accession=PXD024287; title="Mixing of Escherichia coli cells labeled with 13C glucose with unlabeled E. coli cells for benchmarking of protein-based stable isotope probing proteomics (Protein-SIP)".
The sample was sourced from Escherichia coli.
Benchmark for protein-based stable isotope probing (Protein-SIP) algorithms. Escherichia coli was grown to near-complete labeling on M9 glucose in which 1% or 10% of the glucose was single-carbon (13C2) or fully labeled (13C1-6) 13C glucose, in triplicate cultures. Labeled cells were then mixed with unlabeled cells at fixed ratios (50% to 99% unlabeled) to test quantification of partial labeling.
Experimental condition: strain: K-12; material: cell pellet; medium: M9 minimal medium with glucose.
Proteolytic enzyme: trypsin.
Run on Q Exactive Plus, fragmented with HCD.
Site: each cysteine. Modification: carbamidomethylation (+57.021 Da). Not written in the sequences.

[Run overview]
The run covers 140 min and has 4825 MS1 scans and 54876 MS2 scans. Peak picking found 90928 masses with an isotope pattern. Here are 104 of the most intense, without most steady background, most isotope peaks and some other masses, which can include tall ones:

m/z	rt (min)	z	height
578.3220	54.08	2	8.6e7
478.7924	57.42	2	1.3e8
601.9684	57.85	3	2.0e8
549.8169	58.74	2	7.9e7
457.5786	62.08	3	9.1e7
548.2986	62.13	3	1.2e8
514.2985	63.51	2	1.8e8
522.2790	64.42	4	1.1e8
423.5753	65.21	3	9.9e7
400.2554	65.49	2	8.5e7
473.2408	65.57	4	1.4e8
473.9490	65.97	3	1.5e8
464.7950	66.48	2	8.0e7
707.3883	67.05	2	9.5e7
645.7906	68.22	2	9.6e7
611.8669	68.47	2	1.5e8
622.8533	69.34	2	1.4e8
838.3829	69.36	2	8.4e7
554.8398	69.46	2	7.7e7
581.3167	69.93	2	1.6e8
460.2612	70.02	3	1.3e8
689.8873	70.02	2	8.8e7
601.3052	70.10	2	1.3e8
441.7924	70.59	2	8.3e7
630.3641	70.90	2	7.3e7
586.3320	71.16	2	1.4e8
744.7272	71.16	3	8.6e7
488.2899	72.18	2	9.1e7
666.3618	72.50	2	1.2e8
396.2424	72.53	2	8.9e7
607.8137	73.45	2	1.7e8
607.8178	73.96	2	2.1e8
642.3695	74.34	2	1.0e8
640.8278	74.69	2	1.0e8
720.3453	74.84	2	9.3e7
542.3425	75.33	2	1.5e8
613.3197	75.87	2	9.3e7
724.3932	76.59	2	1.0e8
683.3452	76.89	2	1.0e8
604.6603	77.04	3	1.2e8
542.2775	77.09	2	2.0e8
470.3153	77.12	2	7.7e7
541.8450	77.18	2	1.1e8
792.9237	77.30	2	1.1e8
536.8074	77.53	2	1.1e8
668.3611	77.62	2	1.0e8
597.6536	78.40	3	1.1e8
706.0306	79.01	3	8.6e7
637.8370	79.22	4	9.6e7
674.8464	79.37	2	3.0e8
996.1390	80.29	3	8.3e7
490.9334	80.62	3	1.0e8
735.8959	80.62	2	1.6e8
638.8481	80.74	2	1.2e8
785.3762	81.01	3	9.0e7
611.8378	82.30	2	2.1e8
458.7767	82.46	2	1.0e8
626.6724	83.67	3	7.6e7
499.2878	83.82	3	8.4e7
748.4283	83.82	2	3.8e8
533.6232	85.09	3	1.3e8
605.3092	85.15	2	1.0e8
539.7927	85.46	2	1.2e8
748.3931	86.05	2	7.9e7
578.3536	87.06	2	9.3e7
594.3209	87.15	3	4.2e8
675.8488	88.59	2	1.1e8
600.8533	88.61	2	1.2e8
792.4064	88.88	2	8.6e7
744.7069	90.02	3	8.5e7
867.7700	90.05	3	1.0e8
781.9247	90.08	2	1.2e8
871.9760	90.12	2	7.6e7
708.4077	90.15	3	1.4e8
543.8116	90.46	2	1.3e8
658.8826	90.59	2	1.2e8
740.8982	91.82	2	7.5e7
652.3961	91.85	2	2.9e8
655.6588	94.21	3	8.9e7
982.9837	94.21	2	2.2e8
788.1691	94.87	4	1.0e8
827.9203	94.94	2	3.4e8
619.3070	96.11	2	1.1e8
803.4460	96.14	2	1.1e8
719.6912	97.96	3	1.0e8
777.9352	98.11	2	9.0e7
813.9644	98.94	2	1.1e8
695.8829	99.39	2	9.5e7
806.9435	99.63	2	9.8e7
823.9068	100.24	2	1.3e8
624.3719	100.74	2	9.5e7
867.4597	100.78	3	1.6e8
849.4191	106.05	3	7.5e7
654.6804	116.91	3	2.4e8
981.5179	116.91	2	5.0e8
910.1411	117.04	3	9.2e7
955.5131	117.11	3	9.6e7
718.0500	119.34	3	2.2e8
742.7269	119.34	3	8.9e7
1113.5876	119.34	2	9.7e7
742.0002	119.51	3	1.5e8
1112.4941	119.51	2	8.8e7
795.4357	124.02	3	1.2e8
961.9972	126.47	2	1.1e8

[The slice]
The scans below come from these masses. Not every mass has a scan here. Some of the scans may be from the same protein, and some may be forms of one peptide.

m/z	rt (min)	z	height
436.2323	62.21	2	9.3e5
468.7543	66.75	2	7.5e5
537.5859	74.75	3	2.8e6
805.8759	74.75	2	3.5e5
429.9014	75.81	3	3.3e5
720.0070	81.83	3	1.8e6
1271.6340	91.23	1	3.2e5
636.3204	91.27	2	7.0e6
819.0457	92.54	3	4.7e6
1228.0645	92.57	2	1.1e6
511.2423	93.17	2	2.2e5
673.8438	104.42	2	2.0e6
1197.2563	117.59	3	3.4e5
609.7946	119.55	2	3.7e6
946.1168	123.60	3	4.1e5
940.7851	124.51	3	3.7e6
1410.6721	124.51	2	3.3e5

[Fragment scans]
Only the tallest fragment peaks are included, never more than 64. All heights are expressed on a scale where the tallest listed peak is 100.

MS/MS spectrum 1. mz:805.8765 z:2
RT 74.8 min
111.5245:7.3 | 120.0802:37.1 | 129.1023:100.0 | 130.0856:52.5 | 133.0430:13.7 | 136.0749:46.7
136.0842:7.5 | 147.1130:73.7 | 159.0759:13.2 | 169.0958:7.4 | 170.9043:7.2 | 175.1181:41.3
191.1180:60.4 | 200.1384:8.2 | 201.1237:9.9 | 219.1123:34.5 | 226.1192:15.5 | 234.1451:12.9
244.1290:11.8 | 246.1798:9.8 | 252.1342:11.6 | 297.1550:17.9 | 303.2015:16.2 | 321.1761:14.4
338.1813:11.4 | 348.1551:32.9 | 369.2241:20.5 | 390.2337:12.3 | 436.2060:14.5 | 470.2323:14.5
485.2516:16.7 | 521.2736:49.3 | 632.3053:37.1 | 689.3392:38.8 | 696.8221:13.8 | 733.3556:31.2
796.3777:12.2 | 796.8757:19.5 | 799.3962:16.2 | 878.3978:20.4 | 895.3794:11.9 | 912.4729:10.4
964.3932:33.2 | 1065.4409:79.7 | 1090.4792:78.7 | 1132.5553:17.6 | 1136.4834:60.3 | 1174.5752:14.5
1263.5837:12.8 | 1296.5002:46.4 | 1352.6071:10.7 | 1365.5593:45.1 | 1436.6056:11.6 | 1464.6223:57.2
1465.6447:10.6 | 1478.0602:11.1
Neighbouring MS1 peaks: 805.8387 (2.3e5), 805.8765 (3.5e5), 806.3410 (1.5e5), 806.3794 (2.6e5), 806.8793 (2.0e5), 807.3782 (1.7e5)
Proposed peptides:
* AFEMGWRPDMSGVK (0.99)
Protein: Glutamate synthase [NADPH] small chain (gltD, P09832)
Explained peaks:
120.0802,imm F
129.1023,y1-H2O
130.0856,y1-NH3
147.1130,y1
191.1180,a2
219.1123,b2
246.1798,y2
303.2015,y3
348.1551,b3
390.2337,y4
521.2736,y5
632.3053,y11 2+
696.8221,y12 2+
733.3556,y7
796.8757,p-H2O 2+
878.3978,b7
1090.4792,b9
1132.5553,y10
1263.5837,y11
1365.5593,b12
1464.6223,b13
Looks chimeric with: GVSACATCDGFFYR/2 at m/z 805.84, with y1 175.1181, b3 244.1290, y2 338.1813, y3 485.2516, y5 689.3392, y7 964.3932, y8 1065.4409, y9 1136.4834

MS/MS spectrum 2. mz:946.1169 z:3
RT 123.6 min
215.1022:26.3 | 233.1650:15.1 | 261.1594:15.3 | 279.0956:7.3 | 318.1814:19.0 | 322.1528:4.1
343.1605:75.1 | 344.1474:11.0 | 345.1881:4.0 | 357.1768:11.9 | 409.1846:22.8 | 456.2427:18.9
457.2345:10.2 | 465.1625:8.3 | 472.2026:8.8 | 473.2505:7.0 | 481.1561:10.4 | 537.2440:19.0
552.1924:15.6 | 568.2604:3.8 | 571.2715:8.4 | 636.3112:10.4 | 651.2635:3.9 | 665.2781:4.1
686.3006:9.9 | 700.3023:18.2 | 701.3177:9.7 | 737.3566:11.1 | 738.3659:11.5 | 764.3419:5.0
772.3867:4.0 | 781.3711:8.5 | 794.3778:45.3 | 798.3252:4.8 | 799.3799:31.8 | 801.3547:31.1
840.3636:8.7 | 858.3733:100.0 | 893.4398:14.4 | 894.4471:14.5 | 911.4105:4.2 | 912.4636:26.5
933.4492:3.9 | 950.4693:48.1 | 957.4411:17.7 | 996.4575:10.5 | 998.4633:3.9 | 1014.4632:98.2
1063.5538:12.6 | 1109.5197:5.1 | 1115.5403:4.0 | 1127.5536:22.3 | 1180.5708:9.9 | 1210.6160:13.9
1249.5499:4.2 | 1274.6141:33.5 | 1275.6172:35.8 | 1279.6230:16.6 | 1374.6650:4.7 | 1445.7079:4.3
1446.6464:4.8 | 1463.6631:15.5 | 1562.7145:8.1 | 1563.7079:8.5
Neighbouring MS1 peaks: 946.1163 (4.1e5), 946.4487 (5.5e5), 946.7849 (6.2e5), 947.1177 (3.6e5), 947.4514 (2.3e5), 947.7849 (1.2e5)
Proposed peptides:
* DVQLDDLLSDYDAVFLGVGTYQSM[Oxidation]R (0.99)
Protein: Glutamate synthase [NADPH] small chain (gltD, P09832)
Explained peaks:
215.1022,b2
233.1650,internal FL-CO
261.1594,internal FL
279.0956,internal DY
318.1814,internal AVF
322.1528,y2
343.1605,b3
345.1881,y3-CH4SO
357.1768,internal QLD
409.1846,y3
456.2427,b4
465.1625,internal DYDA
472.2026,internal QLDD
481.1561,internal SDYD
537.2440,y4
571.2715,b5
636.3112,y5-CH4SO
686.3006,b6
700.3023,y5
737.3566,y6-CH4SO
781.3711,b7-H2O
794.3778,y7-CH4SO
799.3799,b7
801.3547,y6
840.3636,y7-H2O
858.3733,y7
893.4398,y8-CH4SO
894.4471,b8-H2O
912.4636,b8
950.4693,y9-CH4SO
957.4411,y8
996.4575,y9-H2O
1014.4632,y9
1063.5538,y10-CH4SO
1127.5536,y10
1210.6160,y11-CH4SO
1274.6141,y11
1275.6172,y11 M+1
1562.7145,b14
1563.7079,b14 M+1

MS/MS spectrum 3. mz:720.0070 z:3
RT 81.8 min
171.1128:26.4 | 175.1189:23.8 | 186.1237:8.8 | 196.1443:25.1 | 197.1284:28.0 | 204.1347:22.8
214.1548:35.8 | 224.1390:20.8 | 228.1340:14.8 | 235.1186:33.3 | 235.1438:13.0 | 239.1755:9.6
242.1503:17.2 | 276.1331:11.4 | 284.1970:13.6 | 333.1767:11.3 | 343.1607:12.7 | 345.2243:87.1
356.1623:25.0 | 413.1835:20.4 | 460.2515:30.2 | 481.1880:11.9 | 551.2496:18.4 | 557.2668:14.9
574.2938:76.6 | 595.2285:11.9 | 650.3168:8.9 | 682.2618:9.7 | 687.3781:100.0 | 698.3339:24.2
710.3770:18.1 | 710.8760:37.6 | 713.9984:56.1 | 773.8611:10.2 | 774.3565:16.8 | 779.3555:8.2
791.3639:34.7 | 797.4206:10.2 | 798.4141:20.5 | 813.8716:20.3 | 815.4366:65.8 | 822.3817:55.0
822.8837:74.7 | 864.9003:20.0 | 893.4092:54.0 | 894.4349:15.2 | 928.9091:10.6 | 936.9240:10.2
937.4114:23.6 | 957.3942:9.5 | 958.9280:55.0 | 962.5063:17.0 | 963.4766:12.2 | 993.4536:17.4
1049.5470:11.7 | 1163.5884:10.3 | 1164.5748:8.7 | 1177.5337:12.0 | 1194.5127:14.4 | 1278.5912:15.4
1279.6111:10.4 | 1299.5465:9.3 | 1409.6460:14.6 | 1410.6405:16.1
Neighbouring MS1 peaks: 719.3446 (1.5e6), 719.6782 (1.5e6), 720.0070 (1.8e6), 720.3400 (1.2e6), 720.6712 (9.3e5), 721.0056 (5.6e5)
Proposed peptides:
* QLMGFGETRDEPFVSMEGK (0.90)
Protein: Glutamate synthase [NADPH] small chain (gltD, P09832)
Explained peaks:
186.1237,y2-H2O
204.1347,y2
214.1548,a2
224.1390,b2-H2O
242.1503,b2
333.1767,y3
356.1623,b3-NH3
413.1835,b4-NH3
551.2496,y5
650.3168,y6
698.3339,y12 2+
713.9984,p-H2O 3+
791.3639,y14 2+
864.9003,y15 2+
893.4092,y16 2+
894.4349,y8
958.9280,y17 2+

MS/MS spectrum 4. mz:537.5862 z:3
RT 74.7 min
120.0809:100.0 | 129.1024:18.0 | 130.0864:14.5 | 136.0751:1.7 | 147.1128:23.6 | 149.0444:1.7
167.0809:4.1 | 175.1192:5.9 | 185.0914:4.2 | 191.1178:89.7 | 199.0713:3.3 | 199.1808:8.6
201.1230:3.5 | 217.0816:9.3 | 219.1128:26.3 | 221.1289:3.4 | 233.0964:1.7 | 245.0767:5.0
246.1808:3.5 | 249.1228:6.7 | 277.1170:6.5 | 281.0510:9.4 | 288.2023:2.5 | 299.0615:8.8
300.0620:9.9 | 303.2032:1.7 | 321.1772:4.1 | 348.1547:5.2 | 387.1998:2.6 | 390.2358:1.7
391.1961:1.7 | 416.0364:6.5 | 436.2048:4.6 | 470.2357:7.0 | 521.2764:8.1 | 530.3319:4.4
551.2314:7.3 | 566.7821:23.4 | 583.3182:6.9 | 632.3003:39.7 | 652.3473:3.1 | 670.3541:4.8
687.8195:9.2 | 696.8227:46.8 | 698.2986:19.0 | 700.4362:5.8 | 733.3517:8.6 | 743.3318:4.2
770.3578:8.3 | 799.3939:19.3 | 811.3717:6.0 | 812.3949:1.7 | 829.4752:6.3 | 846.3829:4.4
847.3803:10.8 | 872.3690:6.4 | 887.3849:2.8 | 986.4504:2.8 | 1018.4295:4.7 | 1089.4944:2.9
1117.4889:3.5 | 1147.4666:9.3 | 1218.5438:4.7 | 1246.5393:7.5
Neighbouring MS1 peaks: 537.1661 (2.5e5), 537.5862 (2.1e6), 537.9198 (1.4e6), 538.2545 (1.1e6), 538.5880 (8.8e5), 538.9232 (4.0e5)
The same neutral mass as scan 1, in a different charge state and at about the same time. Shared peaks include scan 1's y1, y2, y3, y4, y5, y7, y11 2+ and y12 2+.
Proposed peptides:
* AFEMGWRPDMSGVK (0.99)
Protein: Glutamate synthase [NADPH] small chain (gltD, P09832)
Explained peaks:
120.0809,imm F
129.1024,y1-H2O
130.0864,y1-NH3
147.1128,y1
191.1178,a2
219.1128,b2
246.1808,y2
249.1228,internal FE-CO
277.1170,internal FE
303.2032,y3
348.1547,b3
390.2358,y4
521.2764,y5
566.7821,y10 2+
632.3003,y11 2+
687.8195,y12-H2O 2+
696.8227,y12 2+
733.3517,y7
770.3578,y13 2+
Looks chimeric with: TRPDLSEIFDDSSK/3 at m/z 537.26, with y3 321.1772, y4 436.2048, b4 470.2357, y5 551.2314, b5 583.3182, b6 670.3541, y6 698.2986, b7 799.3939

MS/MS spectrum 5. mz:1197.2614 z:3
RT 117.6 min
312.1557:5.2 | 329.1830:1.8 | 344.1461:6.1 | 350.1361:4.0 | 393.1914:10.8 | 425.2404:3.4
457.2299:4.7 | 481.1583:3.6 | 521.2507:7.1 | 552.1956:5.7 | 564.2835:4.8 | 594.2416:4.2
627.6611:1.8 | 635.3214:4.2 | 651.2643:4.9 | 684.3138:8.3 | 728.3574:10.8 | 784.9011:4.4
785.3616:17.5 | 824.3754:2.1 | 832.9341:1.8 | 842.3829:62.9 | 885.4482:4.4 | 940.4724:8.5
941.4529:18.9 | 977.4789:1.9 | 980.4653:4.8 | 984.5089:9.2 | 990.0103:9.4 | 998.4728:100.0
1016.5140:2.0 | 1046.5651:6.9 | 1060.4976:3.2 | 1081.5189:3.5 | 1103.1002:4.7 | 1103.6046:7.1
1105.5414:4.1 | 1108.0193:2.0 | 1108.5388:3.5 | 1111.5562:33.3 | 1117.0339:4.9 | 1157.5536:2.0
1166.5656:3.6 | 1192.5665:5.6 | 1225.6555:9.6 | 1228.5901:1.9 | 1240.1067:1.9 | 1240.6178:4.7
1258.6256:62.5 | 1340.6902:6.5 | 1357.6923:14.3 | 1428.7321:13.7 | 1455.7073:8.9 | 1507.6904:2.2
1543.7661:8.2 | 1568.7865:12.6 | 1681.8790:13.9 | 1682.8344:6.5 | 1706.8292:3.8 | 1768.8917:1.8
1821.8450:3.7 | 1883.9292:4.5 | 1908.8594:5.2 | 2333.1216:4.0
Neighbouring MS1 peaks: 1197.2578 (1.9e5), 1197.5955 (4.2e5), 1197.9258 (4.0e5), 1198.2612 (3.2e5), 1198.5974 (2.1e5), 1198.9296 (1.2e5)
Proposed peptides:
* LNTEVGRDVQLDDLLSDYDAVFLGVGTYQSMR (0.90)
Protein: Glutamate synthase [NADPH] small chain (gltD, P09832)
Explained peaks:
312.1557,b3-NH3
329.1830,b3
344.1461,internal LDD
350.1361,internal YDA
393.1914,y3
457.2299,internal LDDL
481.1583,internal SDYD
521.2507,y4
684.3138,y5
728.3574,b13 2+
784.9011,b14 2+
785.3616,y6
824.3754,y7-H2O
832.9341,b15-NH3 2+
842.3829,y7
885.4482,b8
941.4529,y8
980.4653,y9-H2O
984.5089,b9
998.4728,y9
1081.5189,b19 2+
1108.0193,b20-H2O 2+
1111.5562,y10
1117.0339,b20 2+
1157.5536,b21-H2O 2+
1166.5656,b21 2+
1225.6555,b11
1240.1067,b22 2+
1240.6178,y11-H2O
1258.6256,y11
1340.6902,b12
1357.6923,y12
1428.7321,y13
1455.7073,b13
1543.7661,y14
1568.7865,b14
1681.8790,b15
1706.8292,y15
1768.8917,b16
1821.8450,y16
1883.9292,b17

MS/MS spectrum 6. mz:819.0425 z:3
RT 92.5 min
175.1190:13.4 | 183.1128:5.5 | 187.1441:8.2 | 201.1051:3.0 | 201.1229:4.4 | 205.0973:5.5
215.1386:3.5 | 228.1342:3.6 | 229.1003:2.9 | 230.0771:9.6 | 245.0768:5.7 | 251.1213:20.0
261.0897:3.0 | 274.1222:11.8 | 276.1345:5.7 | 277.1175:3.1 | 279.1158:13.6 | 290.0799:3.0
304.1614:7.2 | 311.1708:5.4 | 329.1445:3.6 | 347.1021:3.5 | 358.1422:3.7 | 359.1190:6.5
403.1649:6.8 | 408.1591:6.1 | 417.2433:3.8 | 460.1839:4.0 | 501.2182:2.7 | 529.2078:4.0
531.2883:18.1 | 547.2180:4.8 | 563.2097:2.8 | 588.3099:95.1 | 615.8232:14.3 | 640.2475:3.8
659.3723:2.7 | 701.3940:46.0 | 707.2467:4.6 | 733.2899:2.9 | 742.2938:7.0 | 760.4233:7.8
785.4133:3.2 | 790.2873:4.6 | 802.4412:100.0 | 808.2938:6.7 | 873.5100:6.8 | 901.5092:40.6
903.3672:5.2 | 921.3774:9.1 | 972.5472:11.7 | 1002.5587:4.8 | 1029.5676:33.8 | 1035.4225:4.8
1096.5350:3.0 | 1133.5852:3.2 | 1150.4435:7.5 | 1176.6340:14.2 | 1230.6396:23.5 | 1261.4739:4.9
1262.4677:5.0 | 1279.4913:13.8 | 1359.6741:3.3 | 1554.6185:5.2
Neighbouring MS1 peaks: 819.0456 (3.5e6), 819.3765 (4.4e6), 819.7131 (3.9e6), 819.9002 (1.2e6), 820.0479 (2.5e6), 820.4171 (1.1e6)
Proposed peptides:
* LCEGSCTLNDEFGAVTIGNIER (0.99)
Protein: Glutamate synthase [NADPH] small chain (gltD, P09832)
Explained peaks:
175.1190,y1
183.1128,internal VT-H2O
187.1441,internal TL-CO
201.1229,internal VT
205.0973,internal FG
215.1386,internal TL
228.1342,internal LN
230.0771,internal ND
245.0768,internal DE
274.1222,b2
276.1345,internal FGA
277.1175,internal EF
290.0799,internal CE
304.1614,y2
347.1021,internal CEG
359.1190,internal NDE
403.1649,b3
417.2433,y3
460.1839,b4
529.2078,b5-H2O
531.2883,y4
547.2180,b5
588.3099,y5
701.3940,y6
707.2467,b6
785.4133,y7-NH3
790.2873,b7-H2O
802.4412,y7
808.2938,b7
901.5092,y8
903.3672,b8-H2O
921.3774,b8
972.5472,y9
1029.5676,y10
1035.4225,b9
1150.4435,b10
1176.6340,y11
1261.4739,b11-H2O
1262.4677,b11-NH3
1279.4913,b11
1554.6185,b14

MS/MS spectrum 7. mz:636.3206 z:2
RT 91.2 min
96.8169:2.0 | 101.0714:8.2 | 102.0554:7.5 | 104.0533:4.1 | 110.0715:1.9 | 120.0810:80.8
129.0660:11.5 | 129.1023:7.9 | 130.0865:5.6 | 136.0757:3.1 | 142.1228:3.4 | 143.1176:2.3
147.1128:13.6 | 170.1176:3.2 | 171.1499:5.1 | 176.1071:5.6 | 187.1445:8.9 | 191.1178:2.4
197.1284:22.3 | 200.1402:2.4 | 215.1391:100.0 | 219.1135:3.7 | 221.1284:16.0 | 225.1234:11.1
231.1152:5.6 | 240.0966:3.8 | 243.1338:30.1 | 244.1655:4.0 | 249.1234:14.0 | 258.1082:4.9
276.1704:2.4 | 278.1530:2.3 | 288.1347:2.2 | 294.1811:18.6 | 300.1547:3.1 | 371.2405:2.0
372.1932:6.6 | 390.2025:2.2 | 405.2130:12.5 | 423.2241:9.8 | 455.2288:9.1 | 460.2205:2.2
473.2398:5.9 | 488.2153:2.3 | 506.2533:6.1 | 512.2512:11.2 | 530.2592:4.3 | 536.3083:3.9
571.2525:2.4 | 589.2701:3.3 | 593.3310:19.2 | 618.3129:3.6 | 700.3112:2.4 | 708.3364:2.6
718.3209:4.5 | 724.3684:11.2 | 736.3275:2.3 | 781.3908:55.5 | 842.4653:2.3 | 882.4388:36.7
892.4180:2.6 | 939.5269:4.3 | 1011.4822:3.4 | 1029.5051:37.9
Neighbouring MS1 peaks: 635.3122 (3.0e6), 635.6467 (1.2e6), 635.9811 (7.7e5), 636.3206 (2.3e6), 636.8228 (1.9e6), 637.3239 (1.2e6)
Proposed peptides:
* EIFTGMGIEFK (0.99)
Protein: Glutamate synthase [NADPH] small chain (gltD, P09832)
Explained peaks:
102.0554,a1
104.0533,imm M
120.0810,imm F
129.1023,y1-H2O
130.0865,y1-NH3
147.1128,y1
215.1391,a2
221.1284,internal FT-CO
225.1234,b2-H2O
243.1338,b2
249.1234,internal FT
276.1704,y2-H2O
294.1811,y2
300.1547,internal GIE
372.1932,b3-H2O
390.2025,b3
405.2130,y3-H2O
423.2241,y3
473.2398,b4-H2O
506.2533,y9-H2O 2+
530.2592,b5-H2O
536.3083,y4
593.3310,y5
708.3364,a7
718.3209,b7-H2O
724.3684,y6
736.3275,b7
781.3908,y7
882.4388,y8
1029.5051,y9

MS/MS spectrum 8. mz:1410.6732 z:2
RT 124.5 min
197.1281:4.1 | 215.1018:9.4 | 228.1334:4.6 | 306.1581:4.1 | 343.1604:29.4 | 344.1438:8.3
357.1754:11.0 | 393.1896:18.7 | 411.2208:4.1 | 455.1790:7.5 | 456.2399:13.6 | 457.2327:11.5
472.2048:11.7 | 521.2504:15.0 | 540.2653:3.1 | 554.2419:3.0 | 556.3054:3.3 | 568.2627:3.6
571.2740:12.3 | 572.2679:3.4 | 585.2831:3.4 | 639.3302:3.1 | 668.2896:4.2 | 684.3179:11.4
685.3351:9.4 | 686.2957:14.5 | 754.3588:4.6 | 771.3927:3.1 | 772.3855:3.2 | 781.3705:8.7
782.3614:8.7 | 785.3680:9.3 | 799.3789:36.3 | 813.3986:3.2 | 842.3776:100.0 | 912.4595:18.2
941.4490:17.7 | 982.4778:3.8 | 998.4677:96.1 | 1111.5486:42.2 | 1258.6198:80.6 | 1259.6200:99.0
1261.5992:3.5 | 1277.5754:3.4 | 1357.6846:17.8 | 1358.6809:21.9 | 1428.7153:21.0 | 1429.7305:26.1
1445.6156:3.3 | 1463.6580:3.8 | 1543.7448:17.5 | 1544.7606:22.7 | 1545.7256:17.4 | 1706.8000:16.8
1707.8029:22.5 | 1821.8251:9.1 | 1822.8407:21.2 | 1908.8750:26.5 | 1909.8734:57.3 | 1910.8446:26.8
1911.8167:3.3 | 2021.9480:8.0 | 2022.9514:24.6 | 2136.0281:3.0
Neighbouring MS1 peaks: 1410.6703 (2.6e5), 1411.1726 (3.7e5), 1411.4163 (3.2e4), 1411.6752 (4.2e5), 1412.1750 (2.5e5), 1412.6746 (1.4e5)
Compared with scan 2, the neutral mass is about 16.00 Da lighter. Shared peaks include that scan's b2, b3, b4, b5, b6, b7 and b8. Shifted by that mass: that scan's y2 to 306.1581, y3 to 393.1896, y4 to 521.2504, y5 to 684.3179, y6 to 785.3680.
Proposed peptides:
* DVQLDDLLSDYDAVFLGVGTYQSMR (0.99)
Protein: Glutamate synthase [NADPH] small chain (gltD, P09832)
Explained peaks:
215.1018,b2
228.1334,internal VQ
306.1581,y2
343.1604,b3
344.1438,internal LDD
357.1754,internal QLD
393.1896,y3
456.2399,b4
472.2048,internal QLDD
521.2504,y4
554.2419,b5-NH3
571.2740,b5
668.2896,b6-H2O
684.3179,y5
686.2957,b6
772.3855,y14 2+
781.3705,b7-H2O
782.3614,b7-NH3
785.3680,y6
799.3789,b7
842.3776,y7
912.4595,b8
941.4490,y8
982.4778,b9-NH3
998.4677,y9
1111.5486,y10
1258.6198,y11
1259.6200,y11 M+1
1277.5754,b11
1357.6846,y12
1358.6809,y12 M+1
1428.7153,y13
1429.7305,y13 M+1
1445.6156,b13-H2O
1463.6580,b13
1543.7448,y14
1544.7606,y14 M+1
1706.8000,y15
1707.8029,y15 M+1
1821.8251,y16
1822.8407,b16
1908.8750,y17
1909.8734,y17 M+1
2021.9480,y18

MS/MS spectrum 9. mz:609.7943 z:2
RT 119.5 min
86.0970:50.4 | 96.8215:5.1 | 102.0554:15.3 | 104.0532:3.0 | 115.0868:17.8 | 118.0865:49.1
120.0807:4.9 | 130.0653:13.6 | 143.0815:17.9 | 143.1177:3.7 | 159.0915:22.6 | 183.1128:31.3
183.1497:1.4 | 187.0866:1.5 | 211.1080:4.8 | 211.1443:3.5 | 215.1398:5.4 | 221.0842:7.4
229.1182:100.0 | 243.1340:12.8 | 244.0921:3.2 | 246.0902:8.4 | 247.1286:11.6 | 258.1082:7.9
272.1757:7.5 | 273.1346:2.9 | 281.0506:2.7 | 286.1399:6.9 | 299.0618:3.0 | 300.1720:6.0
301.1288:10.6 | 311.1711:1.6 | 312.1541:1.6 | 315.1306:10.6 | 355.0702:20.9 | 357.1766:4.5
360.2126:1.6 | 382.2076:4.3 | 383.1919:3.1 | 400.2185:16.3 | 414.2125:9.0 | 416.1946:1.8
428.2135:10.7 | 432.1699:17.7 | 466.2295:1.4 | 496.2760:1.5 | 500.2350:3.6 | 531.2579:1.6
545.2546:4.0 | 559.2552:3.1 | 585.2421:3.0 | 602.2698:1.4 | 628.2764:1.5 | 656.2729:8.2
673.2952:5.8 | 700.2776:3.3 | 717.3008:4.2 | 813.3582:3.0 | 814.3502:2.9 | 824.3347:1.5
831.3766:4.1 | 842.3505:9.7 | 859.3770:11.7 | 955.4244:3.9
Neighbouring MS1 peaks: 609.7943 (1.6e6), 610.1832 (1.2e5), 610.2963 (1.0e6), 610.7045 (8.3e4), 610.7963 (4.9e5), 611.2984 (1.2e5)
Proposed peptides:
* AADGIMNWLEV (0.99)
Protein: Glutamate synthase [NADPH] small chain (gltD, P09832)
Explained peaks:
86.0970,imm L/I
102.0554,imm E
104.0532,imm M
115.0868,a2
118.0865,y1
143.0815,b2
159.0915,imm W
215.1398,internal LE-CO
229.1182,y2-H2O
243.1340,internal LE
244.0921,internal ADG
246.0902,internal MN
247.1286,y2
258.1082,b3
272.1757,internal WL-CO
273.1346,internal NW-CO
286.1399,internal DGI
300.1720,internal WL
301.1288,internal NW
315.1306,b4
357.1766,internal ADGI
360.2126,y3
400.2185,a5
414.2125,internal NWL
416.1946,internal GIMN
428.2135,b5
432.1699,internal MNW
531.2579,a6
545.2546,internal IMNW
559.2552,b6
656.2729,b7-NH3
673.2952,b7
831.3766,a8
842.3505,b8-NH3
859.3770,b8

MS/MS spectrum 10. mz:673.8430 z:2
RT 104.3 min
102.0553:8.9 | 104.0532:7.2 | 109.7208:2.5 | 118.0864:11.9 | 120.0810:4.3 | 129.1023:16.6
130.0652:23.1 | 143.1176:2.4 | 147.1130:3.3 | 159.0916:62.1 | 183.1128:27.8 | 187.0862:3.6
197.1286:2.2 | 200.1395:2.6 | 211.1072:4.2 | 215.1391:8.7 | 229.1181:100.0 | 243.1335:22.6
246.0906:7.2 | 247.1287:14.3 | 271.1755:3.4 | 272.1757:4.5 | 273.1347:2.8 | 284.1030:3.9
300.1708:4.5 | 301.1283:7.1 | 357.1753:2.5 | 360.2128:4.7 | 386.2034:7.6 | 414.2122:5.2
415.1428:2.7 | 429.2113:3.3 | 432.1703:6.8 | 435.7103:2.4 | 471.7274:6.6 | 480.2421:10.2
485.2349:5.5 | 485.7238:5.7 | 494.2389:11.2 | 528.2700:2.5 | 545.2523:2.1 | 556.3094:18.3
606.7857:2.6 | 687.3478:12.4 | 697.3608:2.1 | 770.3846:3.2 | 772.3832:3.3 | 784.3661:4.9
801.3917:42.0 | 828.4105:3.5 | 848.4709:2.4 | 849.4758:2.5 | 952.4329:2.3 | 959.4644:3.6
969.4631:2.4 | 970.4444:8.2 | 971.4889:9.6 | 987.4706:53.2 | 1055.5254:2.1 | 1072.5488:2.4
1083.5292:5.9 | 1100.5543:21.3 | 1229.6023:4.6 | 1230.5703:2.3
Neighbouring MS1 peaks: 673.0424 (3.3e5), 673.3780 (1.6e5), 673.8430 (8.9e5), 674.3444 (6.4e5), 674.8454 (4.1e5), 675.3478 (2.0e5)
Relative to scan 9, the neutral mass is about 128.10 Da heavier. The peaks in common include scan 9's y1, y2 and y3. Shifted by that mass: that scan's b2 to 271.1755 (b3 here), b3 to 386.2034 (b4 here), b5 to 556.3094 (b6 here), b6 to 687.3478 (b7 here), b7 to 801.3917 (b8 here).
Proposed peptides:
* KAADGIMNWLEV (0.99)
Protein: Glutamate synthase [NADPH] small chain (gltD, P09832)
Explained peaks:
102.0553,imm E
104.0532,imm M
118.0864,y1
159.0916,imm W
183.1128,b2-NH3
200.1395,b2
215.1391,internal LE-CO
229.1181,y2-H2O
243.1335,internal LE
246.0906,internal MN
247.1287,y2
271.1755,b3
272.1757,internal WL-CO
273.1347,internal NW-CO
300.1708,internal WL
301.1283,internal NW
357.1753,internal ADGI
360.2128,y3
386.2034,b4
414.2122,internal NWL
429.2113,internal WLE
432.1703,internal MNW
485.2349,b9-H2O 2+
485.7238,b9-NH3 2+
494.2389,b9 2+
545.2523,internal IMNW
556.3094,b6
606.7857,b11-NH3 2+
687.3478,b7
784.3661,b8-NH3
801.3917,b8
969.4631,b9-H2O
970.4444,b9-NH3
987.4706,b9
1083.5292,b10-NH3
1100.5543,b10
1229.6023,b11

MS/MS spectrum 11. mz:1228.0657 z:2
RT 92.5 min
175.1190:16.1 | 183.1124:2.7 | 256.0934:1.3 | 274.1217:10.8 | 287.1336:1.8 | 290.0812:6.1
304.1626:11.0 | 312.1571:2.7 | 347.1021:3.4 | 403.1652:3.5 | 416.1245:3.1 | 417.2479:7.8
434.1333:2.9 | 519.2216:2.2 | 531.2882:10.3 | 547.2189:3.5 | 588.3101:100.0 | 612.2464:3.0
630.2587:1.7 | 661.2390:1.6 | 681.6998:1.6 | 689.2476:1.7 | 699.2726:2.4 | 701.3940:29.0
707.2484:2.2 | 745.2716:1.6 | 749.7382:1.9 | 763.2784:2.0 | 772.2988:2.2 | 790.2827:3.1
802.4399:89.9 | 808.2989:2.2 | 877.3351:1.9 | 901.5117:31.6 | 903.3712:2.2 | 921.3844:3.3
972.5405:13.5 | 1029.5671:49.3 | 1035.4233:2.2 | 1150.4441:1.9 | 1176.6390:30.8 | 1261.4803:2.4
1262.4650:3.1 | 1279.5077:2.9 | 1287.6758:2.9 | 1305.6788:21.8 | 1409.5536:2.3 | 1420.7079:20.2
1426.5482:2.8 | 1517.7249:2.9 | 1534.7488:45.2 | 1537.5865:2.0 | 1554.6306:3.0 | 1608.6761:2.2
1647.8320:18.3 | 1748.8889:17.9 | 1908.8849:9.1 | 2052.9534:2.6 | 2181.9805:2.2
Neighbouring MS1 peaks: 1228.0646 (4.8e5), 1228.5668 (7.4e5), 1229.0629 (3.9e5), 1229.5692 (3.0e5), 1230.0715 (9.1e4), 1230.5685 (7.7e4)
The same neutral mass as scan 6, in a different charge state and at about the same time. The peaks in common include that scan's y4, y5, y6, y7, y8, y9, y10 and y11.
Proposed peptides:
* LCEGSCTLNDEFGAVTIGNIER (0.99)
Protein: Glutamate synthase [NADPH] small chain (gltD, P09832)
Explained peaks:
175.1190,y1
274.1217,b2
287.1336,y2-NH3
290.0812,internal CE
304.1626,y2
347.1021,internal CEG
403.1652,b3
417.2479,y3
434.1333,internal CEGS
519.2216,a5
531.2882,y4
547.2189,b5
588.3101,y5
701.3940,y6
707.2484,b6
790.2827,b7-H2O
802.4399,y7
808.2989,b7
901.5117,y8
903.3712,b8-H2O
921.3844,b8
972.5405,y9
1029.5671,y10
1035.4233,b9
1150.4441,b10
1176.6390,y11
1261.4803,b11-H2O
1262.4650,b11-NH3
1287.6758,y12-H2O
1305.6788,y12
1420.7079,y13
1426.5482,b12
1517.7249,y14-NH3
1534.7488,y14
1537.5865,b14-NH3
1554.6306,b14
1647.8320,y15
1748.8889,y16
2052.9534,y19

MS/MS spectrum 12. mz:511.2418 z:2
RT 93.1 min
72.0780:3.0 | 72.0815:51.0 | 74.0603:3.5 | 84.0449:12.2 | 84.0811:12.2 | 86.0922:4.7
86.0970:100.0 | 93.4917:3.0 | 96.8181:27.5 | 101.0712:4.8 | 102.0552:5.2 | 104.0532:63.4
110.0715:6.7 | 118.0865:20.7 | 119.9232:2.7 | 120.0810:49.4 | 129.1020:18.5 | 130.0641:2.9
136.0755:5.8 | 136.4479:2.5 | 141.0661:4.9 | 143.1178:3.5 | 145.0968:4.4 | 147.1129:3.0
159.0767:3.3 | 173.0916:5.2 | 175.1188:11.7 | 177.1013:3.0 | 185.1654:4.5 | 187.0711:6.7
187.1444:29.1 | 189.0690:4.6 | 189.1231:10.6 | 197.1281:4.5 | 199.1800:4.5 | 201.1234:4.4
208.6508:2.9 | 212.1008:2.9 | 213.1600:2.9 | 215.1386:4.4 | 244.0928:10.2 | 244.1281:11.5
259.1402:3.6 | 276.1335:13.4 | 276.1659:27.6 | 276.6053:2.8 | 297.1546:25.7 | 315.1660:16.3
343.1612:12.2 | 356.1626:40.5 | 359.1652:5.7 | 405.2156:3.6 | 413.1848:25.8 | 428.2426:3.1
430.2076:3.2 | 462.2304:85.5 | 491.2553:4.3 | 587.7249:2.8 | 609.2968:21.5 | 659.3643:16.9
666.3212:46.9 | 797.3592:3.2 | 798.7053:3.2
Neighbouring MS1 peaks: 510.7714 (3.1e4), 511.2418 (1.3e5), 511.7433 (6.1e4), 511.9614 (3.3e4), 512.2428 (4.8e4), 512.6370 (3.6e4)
Proposed peptides:
* [Gln->pyro-Glu]-QLMGFGETR (0.99)
Protein: Glutamate synthase [NADPH] small chain (gltD, P09832)
Explained peaks:
74.0603,imm T
84.0449,a1
86.0970,imm L/I
101.0712,imm Q
102.0552,imm E
104.0532,imm M
120.0810,imm F
159.0767,internal GE-CO
175.1188,y1
187.0711,internal GE
189.0690,internal MG
197.1281,a2
259.1402,y2-NH3
276.1659,y2
356.1626,b3
413.1848,b4
462.2304,y4
609.2968,y5
666.3212,y6
797.3592,y7

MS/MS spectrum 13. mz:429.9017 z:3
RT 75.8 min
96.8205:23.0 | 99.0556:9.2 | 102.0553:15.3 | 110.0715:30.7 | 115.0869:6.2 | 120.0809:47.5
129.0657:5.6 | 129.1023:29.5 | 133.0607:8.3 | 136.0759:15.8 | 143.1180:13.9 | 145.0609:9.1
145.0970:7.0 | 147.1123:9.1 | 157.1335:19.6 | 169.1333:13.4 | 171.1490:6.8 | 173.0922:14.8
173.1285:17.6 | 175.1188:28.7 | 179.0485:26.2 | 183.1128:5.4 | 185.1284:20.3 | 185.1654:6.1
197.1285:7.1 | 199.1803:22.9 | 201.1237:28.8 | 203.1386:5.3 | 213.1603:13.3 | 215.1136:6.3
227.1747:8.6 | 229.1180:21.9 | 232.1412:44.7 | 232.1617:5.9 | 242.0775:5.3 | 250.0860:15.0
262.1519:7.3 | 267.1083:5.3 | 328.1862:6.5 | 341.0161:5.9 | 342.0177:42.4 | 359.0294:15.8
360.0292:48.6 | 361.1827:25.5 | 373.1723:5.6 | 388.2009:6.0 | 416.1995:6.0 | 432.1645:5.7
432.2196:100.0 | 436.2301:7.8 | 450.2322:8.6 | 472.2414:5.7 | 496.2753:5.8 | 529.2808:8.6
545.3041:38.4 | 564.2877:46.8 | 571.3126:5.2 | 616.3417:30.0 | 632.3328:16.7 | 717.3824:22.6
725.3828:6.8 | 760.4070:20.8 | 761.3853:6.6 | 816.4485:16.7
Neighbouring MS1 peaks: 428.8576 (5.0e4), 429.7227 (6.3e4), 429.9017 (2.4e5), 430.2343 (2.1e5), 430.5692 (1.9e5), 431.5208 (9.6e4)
Proposed peptides:
* GSDLVVTAIAEGR (0.99)
Protein: Glutamate synthase [NADPH] small chain (gltD, P09832)
Explained peaks:
102.0553,imm E
145.0609,b2
175.1188,y1
215.1136,y2-NH3
232.1412,y2
242.0775,b3-H2O
328.1862,internal DLV
361.1827,y3
373.1723,b4
432.2196,y4
472.2414,b5
545.3041,y5
571.3126,b6
616.3417,y6
717.3824,y7
725.3828,b8-H2O

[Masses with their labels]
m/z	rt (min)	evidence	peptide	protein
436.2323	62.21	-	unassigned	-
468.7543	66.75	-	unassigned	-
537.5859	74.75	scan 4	AFEMGWRPDMSGVK	gltD
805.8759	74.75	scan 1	AFEMGWRPDMSGVK	gltD
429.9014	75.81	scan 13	GSDLVVTAIAEGR	gltD
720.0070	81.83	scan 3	QLMGFGETRDEPFVSMEGK	gltD
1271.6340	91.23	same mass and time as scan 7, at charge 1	EIFTGMGIEFK	gltD
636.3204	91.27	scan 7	EIFTGMGIEFK	gltD
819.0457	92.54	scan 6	LCEGSCTLNDEFGAVTIGNIER	gltD
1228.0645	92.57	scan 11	LCEGSCTLNDEFGAVTIGNIER	gltD
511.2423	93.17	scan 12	[Gln->pyro-Glu]-QLMGFGETR	gltD
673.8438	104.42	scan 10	KAADGIMNWLEV	gltD
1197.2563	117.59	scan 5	LNTEVGRDVQLDDLLSDYDAVFLGVGTYQSMR	gltD
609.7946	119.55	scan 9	AADGIMNWLEV	gltD
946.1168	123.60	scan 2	DVQLDDLLSDYDAVFLGVGTYQSM[Oxidation]R	gltD
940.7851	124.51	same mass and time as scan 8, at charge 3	DVQLDDLLSDYDAVFLGVGTYQSMR	gltD
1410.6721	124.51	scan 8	DVQLDDLLSDYDAVFLGVGTYQSMR	gltD

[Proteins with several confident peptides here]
- Scans 1, 2, 3, 4, 5, 6, 7, 8, 9, 10, 11, 12 and 13: 10 peptides of Glutamate synthase [NADPH] small chain (gltD, P09832). These scans cover residues 103-124, 130-143, 204-246, 270-288 and 448-472 of its 472 residues.